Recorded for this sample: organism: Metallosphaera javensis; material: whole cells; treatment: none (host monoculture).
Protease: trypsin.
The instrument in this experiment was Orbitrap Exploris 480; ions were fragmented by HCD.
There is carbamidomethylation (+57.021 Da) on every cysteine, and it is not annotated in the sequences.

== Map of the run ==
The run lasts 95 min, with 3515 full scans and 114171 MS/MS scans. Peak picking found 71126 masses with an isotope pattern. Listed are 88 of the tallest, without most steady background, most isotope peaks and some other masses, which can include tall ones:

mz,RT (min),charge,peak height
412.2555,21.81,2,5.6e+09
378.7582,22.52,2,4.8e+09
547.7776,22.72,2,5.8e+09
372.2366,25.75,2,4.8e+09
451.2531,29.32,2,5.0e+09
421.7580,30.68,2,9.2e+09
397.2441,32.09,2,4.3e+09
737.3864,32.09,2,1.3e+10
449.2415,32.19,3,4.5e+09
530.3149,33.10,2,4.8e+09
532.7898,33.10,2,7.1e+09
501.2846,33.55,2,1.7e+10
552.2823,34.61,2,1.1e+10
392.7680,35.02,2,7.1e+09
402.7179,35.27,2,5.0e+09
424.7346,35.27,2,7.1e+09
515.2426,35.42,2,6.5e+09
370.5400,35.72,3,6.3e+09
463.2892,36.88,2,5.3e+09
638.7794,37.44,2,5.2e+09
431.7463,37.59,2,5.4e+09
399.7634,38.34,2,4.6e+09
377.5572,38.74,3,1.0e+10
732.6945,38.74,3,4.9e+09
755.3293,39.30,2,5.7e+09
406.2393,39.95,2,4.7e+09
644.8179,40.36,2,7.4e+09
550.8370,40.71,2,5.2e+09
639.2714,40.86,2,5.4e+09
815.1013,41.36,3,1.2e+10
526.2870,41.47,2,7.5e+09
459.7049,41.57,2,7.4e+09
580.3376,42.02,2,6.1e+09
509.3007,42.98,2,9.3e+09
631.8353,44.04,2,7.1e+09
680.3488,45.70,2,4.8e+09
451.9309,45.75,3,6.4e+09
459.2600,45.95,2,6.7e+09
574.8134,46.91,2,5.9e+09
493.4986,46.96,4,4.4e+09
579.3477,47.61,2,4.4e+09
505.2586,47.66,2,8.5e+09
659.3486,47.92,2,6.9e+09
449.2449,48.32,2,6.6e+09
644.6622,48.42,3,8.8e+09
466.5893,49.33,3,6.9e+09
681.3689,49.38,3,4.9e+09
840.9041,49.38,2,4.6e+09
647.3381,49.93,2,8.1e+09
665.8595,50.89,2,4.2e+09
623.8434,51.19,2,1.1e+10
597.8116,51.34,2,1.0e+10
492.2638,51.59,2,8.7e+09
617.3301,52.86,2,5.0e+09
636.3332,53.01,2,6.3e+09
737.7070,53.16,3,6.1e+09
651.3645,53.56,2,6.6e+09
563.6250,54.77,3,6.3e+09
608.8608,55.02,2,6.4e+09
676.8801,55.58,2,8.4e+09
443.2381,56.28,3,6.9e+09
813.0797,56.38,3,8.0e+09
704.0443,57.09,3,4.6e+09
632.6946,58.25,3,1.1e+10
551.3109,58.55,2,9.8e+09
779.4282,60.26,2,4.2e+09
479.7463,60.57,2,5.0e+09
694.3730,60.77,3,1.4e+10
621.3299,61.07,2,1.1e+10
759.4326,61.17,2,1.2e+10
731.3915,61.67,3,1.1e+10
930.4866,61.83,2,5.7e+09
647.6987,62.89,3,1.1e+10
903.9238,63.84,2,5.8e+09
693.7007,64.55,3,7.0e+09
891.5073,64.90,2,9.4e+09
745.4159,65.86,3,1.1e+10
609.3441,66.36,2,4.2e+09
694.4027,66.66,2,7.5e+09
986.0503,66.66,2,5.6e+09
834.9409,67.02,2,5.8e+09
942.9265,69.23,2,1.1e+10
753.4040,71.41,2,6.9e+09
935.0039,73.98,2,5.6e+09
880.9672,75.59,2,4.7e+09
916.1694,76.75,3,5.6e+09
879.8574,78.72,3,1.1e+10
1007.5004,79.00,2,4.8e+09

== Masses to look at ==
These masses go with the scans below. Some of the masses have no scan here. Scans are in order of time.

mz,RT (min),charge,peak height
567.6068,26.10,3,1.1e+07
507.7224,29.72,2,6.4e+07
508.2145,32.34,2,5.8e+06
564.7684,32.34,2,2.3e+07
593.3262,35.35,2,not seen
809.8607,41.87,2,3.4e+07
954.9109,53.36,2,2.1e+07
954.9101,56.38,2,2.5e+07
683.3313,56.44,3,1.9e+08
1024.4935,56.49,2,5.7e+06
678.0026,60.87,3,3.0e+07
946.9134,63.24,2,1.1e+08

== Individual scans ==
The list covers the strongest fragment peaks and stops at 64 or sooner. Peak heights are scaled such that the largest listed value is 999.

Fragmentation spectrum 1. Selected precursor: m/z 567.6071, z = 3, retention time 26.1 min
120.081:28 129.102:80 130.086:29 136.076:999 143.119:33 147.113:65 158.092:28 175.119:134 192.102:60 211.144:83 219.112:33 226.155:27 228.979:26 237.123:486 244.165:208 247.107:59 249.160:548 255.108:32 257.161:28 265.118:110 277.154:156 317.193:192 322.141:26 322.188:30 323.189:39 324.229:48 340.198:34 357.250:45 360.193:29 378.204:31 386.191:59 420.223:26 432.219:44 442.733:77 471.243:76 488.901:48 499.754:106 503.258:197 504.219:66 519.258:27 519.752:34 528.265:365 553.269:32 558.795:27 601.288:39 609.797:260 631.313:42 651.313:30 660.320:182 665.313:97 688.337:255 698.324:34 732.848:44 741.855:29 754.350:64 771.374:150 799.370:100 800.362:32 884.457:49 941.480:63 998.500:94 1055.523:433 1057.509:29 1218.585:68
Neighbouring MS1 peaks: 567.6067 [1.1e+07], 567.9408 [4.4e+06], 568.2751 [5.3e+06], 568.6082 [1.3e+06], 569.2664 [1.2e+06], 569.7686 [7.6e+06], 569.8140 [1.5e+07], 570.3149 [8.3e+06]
Assignments: -
Match: not identified

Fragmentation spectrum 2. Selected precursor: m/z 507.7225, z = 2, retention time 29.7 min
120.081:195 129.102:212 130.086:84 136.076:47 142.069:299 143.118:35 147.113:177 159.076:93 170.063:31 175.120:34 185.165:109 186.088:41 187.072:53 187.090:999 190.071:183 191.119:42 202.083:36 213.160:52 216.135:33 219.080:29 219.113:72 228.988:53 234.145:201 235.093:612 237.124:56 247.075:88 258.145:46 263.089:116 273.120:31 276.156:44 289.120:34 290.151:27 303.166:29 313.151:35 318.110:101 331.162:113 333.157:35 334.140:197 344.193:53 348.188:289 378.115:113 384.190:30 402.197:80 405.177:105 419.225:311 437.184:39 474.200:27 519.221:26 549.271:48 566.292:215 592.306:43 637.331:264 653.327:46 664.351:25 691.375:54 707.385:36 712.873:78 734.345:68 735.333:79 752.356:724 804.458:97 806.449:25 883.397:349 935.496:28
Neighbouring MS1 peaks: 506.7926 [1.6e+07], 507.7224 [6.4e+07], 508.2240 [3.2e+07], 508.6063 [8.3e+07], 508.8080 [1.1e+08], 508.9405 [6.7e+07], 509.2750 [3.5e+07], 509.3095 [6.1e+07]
Assignments: immonium F = 120.081; y1-18 = 129.102; y1-17 = 130.086; y1 = 147.113; DA-28 internal = 159.076; AN internal = 186.088; DA internal = 187.072; AF-28 internal = 191.119; NS internal = 202.083; y2-18 = 216.135; MD-28 internal = 219.080; AF internal = 219.113; y2 = 234.145; a2 = 235.093; MD internal = 247.075; b2 = 263.089; ANS internal = 273.120; AFA internal = 290.151; MDA internal = 318.110; y3-17 = 331.162; FAN internal = 333.157; DAF internal = 334.140; y3 = 348.188; b3 = 378.115; y4-17 = 402.197; DAFA internal = 405.177; y4 = 419.225; y5-17 = 549.271; y5 = 566.292; y6 = 637.331; y7-18 = 734.345; y7-17 = 735.333; y7 = 752.356; y8 = 883.397
Match: MMDAFANSK
Estimated confidence: 0.99

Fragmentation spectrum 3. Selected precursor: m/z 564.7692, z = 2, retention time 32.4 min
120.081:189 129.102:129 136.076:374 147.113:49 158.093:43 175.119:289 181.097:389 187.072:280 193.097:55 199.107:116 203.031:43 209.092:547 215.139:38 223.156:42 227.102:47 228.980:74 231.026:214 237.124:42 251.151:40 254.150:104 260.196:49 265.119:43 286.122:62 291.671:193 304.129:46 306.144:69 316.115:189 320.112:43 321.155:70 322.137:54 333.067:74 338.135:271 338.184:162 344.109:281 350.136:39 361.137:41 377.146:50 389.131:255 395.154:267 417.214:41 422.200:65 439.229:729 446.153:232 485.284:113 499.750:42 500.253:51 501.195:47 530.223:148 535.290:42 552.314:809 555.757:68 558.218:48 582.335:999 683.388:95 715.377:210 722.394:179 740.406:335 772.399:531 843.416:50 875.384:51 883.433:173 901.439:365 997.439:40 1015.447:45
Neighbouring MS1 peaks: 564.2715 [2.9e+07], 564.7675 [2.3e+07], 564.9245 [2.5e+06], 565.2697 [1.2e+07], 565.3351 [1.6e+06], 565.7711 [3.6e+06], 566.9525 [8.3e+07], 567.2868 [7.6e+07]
Assignments: immonium Y = 136.076; y1-17 = 158.093; y1 = 175.119; EG internal = 187.072; a2 = 199.107; b2-18 = 209.092; IT internal = 215.139; b2 = 227.102; TY-28 internal = 237.124; TY internal = 265.119; y2-17 = 321.155; b3-18 = 338.135; y2 = 338.184; EGY internal = 350.136; b4-18 = 395.154; y3-17 = 422.200; y3 = 439.229; y8(2+) = 499.750; y8(2+) M+1 = 500.253; y4-17 = 535.290; y4 = 552.314; p-17(2+) = 555.757; b5-18 = 558.218; y5 = 715.377; y6 = 772.399; y7-18 = 883.433; y7 = 901.439
Match: EPEGYITYR selected as M+1
Estimated confidence: 0.90

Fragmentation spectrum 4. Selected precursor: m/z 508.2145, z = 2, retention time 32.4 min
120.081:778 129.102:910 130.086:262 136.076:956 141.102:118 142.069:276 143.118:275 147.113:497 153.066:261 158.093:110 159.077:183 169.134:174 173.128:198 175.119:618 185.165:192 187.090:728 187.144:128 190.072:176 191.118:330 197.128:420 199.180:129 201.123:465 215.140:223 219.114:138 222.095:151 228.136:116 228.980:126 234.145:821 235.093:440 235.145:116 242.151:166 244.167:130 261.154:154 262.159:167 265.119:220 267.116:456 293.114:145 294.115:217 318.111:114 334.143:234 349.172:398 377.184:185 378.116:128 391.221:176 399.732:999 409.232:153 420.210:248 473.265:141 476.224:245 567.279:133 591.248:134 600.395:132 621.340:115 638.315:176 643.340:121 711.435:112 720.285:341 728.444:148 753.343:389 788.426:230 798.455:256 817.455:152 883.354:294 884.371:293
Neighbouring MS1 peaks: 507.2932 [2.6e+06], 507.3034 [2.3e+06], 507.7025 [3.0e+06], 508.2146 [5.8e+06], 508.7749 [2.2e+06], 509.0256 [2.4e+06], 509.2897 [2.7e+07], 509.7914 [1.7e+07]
Against scan 2, this peptide measures about 0.98 Da heavier. The peaks in common include that scan's b3, y1 and y2. Moved by the same mass: scan 2's y3 to 349.172, y4 to 420.210, y5 to 567.279, y6 to 638.315, y7 to 753.343.
Assignments: immonium F = 120.081; y1-18 = 129.102; y1-17 = 130.086; y1 = 147.113; y2 = 234.145; a2 = 235.093; MDA internal = 318.111; DAF internal = 334.143; y3 = 349.172; b3 = 378.116; y4 = 420.210; y5 = 567.279; y6 = 638.315; y7 = 753.343
Match: MMDAFAN[+0.9840]SK
Estimated confidence: 0.99

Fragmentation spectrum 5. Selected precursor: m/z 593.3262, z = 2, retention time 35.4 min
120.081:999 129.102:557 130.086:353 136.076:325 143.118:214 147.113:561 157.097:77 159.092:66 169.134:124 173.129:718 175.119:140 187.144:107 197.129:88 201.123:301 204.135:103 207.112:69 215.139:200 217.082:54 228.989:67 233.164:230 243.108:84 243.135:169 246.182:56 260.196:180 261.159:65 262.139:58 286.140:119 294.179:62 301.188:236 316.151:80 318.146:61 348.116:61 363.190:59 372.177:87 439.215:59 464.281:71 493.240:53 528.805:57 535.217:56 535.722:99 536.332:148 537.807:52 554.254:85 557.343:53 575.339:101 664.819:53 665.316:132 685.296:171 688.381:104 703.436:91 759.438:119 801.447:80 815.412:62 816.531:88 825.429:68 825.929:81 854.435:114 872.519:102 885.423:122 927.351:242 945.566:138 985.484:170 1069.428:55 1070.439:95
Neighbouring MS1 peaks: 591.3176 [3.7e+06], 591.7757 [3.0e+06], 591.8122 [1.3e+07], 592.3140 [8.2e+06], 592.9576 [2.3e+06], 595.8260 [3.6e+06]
Assignments: a2 = 129.102; y1-17 = 130.086; y1 = 147.113; b2 = 157.097; y2 = 261.159; b3 = 286.140; y7 = 801.447
Match: VGEVLAIQDNK
Estimated confidence: 0.99

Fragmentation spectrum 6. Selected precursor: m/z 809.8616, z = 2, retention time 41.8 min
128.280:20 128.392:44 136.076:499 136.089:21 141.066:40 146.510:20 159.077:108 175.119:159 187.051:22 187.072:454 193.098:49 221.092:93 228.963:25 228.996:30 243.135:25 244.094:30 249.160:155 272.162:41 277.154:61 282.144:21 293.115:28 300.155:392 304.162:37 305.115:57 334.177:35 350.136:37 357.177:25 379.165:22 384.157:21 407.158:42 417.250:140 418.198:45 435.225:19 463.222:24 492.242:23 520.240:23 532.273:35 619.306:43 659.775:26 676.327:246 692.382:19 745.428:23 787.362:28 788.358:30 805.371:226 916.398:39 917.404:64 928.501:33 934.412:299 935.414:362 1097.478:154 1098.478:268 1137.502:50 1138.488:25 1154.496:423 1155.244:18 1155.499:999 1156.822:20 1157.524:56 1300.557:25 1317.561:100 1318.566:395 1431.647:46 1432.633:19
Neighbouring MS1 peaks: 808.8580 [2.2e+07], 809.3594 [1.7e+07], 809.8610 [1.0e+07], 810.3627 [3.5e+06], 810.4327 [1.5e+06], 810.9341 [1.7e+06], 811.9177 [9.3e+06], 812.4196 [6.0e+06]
Assignments: immonium Y = 136.076; a2 = 159.077; y1 = 175.119; b2 = 187.072; YG-28 internal = 193.098; YG internal = 221.092; EL internal = 243.135; LY-28 internal = 249.160; a3 = 272.162; LY internal = 277.154; b3-18 = 282.144; YE internal = 293.115; b3 = 300.155; y2 = 304.162; LYG internal = 334.177; GYE internal = 350.136; YGY internal = 384.157; y3 = 417.250; a4 = 435.225; b4 = 463.222; b5 = 520.240; y4 = 532.273; y5 = 619.306; y6 = 676.327; y7-18 = 787.362; y7-18 M+1 = 788.358; y7 = 805.371; y8-18 = 916.398; y8-18 M+1 = 917.404; y8 = 934.412; y8 M+1 = 935.414; y9 = 1097.478; y9 M+1 = 1098.478; y10 = 1154.496; y10 M+1 = 1155.499; y11 = 1317.561; y11 M+1 = 1318.566
Match: GELYGYEEGSDLER selected as M+2
Estimated confidence: 0.65
Competing matches: GELYGYEEGSDIER selected as M+2 [0.35]
The I/L forms fit the peaks equally well.

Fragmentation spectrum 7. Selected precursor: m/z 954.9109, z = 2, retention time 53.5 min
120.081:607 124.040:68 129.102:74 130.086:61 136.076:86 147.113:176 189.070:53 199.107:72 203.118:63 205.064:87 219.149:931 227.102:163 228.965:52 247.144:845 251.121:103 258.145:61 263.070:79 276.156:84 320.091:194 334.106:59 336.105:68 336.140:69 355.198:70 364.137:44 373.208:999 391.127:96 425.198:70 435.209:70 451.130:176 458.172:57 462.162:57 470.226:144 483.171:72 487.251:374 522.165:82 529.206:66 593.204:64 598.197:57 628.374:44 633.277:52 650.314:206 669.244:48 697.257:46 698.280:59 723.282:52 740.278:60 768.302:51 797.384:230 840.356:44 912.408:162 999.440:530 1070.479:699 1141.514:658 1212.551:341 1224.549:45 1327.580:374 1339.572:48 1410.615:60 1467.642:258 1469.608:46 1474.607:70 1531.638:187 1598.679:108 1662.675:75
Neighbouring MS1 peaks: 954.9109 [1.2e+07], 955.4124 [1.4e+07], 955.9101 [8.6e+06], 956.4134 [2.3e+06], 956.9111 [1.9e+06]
Assignments: immonium F = 120.081; y1-18 = 129.102; y1-17 = 130.086; immonium Y = 136.076; y1 = 147.113; MG internal = 189.070; PE-28 internal = 199.107; GM[+15.9949] internal = 205.064; a2 = 219.149; PE internal = 227.102; b2 = 247.144; y2-18 = 258.145; M[+15.9949]D internal = 263.070; y2 = 276.156; GM[+15.9949]D internal = 320.091; M[+15.9949]DA internal = 334.106; MGM[+15.9949] internal = 336.105; FMG internal = 336.140; y3-18 = 355.198; y3 = 373.208; GM[+15.9949]DA internal = 391.127; b4 = 435.209; MGM[+15.9949]D internal = 451.130; y4-17 = 470.226; FMGM[+15.9949] internal = 483.171; y4 = 487.251; y5 = 650.314; b7 = 768.302; y6 = 797.384; y7 = 912.408; y8 = 999.440; y9 = 1070.479; y10 = 1141.514; y11 = 1212.551; y12 = 1327.580; y13-64 = 1410.615; y14-64 = 1467.642; y13 = 1474.607; y14 = 1531.638; y15-64 = 1598.679; y15 = 1662.675
Match: VFMGM[+15.9949]DAAASDFYNPEK
Estimated confidence: 0.99

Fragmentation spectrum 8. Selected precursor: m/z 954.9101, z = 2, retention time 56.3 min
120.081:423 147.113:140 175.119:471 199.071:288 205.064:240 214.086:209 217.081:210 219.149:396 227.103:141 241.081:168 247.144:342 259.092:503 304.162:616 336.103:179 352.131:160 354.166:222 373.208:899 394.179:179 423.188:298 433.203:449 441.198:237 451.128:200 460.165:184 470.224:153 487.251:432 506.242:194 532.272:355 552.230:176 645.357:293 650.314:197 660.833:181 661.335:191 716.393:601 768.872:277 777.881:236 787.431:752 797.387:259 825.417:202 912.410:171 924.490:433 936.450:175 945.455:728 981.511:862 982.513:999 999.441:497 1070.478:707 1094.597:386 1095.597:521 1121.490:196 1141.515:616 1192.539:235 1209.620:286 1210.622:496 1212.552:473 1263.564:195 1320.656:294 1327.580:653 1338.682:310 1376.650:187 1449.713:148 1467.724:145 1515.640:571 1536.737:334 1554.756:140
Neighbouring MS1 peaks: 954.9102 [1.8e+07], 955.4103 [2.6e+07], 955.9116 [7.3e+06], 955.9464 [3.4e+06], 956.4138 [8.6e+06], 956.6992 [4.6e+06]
Same precursor as scan 7, but 3 min later. A modification may sit on another residue here, which would move the fragments between the two sites. The peaks in common include scan 7's y5, y6, y7, y8, y9, y10, y11 and y12.
Assignments: immonium F = 120.081; y1 = 147.113; a2 = 219.149; b2 = 247.144; M[+15.9949]GM internal = 336.103; FM[+15.9949]G internal = 352.131; y3 = 373.208; b3 = 394.179; M[+15.9949]GMD internal = 451.128; y4-17 = 470.224; y4 = 487.251; y5 = 650.314; y6 = 797.387; y7 = 912.410; y8 = 999.441; y9 = 1070.478; y10 = 1141.515; y11 = 1212.552; y12 = 1327.580; y14 = 1515.640
Match: VFM[+15.9949]GMDAAASDFYNPEK
Estimated confidence: 0.99

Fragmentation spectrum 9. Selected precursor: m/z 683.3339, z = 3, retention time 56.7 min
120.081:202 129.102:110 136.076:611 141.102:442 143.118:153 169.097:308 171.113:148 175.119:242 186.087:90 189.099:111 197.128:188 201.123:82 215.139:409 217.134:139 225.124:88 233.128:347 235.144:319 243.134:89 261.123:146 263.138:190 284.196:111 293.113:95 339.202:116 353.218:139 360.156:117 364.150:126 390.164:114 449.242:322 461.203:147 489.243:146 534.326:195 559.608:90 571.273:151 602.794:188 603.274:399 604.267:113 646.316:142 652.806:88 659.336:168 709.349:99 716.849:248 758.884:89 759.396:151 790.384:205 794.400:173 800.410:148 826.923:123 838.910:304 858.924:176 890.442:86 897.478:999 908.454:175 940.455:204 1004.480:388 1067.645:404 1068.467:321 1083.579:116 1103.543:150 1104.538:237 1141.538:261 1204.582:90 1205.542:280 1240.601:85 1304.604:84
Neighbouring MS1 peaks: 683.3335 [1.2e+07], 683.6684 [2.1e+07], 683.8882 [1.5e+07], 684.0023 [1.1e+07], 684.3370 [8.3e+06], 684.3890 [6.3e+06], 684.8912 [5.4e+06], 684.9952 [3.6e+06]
Assignments: immonium F = 120.081; immonium Y = 136.076; a2 = 141.102; b2 = 169.097; y1 = 175.119; AVL internal = 284.196; YEA internal = 364.150; PYE internal = 390.164; b4 = 461.203; y4 = 489.243; y10-64(2+) = 571.273; y10(2+) = 603.274; y5 = 604.267; y11(2+) = 652.806; y12(2+) = 709.349; y13(2+) = 758.884; y14(2+) = 794.400; y15-64(2+) = 826.923; y15(2+) = 858.924; y16-64(2+) = 908.454; y16(2+) = 940.455; y9-64 = 1004.480; y10-64 = 1141.538; y10 = 1205.542; y11-64 = 1240.601; y11 = 1304.604
Match: APYEAVLVHGFM[+15.9949]LDEQGR
Estimated confidence: 0.99

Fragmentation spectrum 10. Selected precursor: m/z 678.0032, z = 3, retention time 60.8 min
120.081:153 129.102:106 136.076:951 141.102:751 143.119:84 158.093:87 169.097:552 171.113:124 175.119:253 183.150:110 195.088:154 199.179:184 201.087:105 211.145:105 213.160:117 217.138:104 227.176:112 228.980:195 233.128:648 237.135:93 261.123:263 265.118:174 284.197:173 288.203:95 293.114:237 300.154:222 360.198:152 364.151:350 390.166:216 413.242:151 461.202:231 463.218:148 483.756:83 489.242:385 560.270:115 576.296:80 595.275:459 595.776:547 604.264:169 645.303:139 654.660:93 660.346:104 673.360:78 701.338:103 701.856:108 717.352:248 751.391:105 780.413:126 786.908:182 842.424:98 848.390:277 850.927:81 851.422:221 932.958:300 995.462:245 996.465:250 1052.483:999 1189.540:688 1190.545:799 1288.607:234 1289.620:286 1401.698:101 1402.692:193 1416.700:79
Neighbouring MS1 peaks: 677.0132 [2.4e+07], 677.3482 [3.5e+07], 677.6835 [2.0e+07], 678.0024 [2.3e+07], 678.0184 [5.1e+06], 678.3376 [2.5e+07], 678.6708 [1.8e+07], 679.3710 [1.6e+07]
Relative to scan 9, the neutral mass is about 15.99 Da lighter. The peaks in common include that scan's b2, b4, y1, y4 and y5. Shifted by that mass, divided by the ion's charge: scan 9's y10 to 1189.540, y10(2+) to 595.275, y11 to 1288.607, y15(2+) to 850.927.
Assignments: immonium F = 120.081; immonium Y = 136.076; a2 = 141.102; AV-28 internal = 143.119; y1-17 = 158.093; b2 = 169.097; AV internal = 171.113; y1 = 175.119; HG internal = 195.088; EA internal = 201.087; VL internal = 213.160; PY-28 internal = 233.128; VH internal = 237.135; PY internal = 261.123; YE-28 internal = 265.118; AVL internal = 284.197; YE internal = 293.114; EAV internal = 300.154; y3 = 360.198; YEA internal = 364.151; PYE internal = 390.166; EAVL internal = 413.242; b4 = 461.202; YEAV internal = 463.218; y4 = 489.242; PYEAV internal = 560.270; y10(2+) = 595.275; y10(2+) M+1 = 595.776; y5 = 604.264; PYEAVL internal = 673.360; y6 = 717.352; y7 = 848.390; y15(2+) = 850.927; y8 = 995.462; y8 M+1 = 996.465; y9 = 1052.483; y10 = 1189.540; y10 M+1 = 1190.545; y11 = 1288.607; y11 M+1 = 1289.620; y12 = 1401.698
Match: APYEAVLVHGFMLDEQGR
Estimated confidence: 0.99

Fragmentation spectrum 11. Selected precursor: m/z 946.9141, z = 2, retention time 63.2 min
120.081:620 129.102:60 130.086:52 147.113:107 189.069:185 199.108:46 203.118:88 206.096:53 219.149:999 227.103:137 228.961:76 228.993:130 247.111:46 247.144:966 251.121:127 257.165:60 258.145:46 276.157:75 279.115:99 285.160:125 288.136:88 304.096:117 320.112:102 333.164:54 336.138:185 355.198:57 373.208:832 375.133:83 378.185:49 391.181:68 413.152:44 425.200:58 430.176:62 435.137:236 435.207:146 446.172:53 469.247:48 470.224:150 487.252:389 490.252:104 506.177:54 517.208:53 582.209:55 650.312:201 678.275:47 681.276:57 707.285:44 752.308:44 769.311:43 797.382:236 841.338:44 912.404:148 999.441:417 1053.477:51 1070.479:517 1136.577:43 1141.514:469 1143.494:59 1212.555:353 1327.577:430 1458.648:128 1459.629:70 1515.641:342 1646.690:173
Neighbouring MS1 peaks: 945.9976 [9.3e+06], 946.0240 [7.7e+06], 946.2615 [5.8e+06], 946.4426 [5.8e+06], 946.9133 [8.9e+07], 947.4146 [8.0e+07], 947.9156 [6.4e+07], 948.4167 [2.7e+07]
Compared with scan 8, the neutral mass is about 15.99 Da lighter. The peaks in common include scan 8's y6, y7, y8, y9, y10, y11, y12 and y14. Moved by the same mass: that scan's b3 to 378.185.
Assignments: immonium F = 120.081; y1-18 = 129.102; y1-17 = 130.086; y1 = 147.113; MG internal = 189.069; PE-28 internal = 199.108; a2 = 219.149; PE internal = 227.103; b2 = 247.144; FM-28 internal = 251.121; y2-18 = 258.145; y2 = 276.157; FM internal = 279.115; GMD internal = 304.096; MGM internal = 320.112; FMG internal = 336.138; y3-18 = 355.198; y3 = 373.208; GMDA internal = 375.133; b3 = 378.185; MGMD internal = 435.137; b4 = 435.207; y4-18 = 469.247; y4-17 = 470.224; y4 = 487.252; y5 = 650.312; b6 = 681.276; b7 = 752.308; y6 = 797.382; y7 = 912.404; y8 = 999.441; y9 = 1070.479; y10 = 1141.514; y11 = 1212.555; y12 = 1327.577; y14 = 1515.641; y15 = 1646.690
Match: VFMGMDAAASDFYNPEK
Estimated confidence: 0.99

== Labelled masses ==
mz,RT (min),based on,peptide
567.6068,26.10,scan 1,unknown
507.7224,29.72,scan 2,MMDAFANSK
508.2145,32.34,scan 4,MMDAFAN[+0.9840]SK
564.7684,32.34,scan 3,EPEGYITYR selected as M+1
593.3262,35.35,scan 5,VGEVLAIQDNK
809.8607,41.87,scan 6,GELYGYEEGSDLER selected as M+2 (I or L uncertain)
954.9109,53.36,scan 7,VFMGM[+15.9949]DAAASDFYNPEK
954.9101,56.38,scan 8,VFM[+15.9949]GMDAAASDFYNPEK
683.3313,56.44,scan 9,APYEAVLVHGFM[+15.9949]LDEQGR
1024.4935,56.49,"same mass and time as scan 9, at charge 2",APYEAVLVHGFM[+15.9949]LDEQGR
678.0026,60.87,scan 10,APYEAVLVHGFMLDEQGR
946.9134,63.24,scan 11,VFMGMDAAASDFYNPEK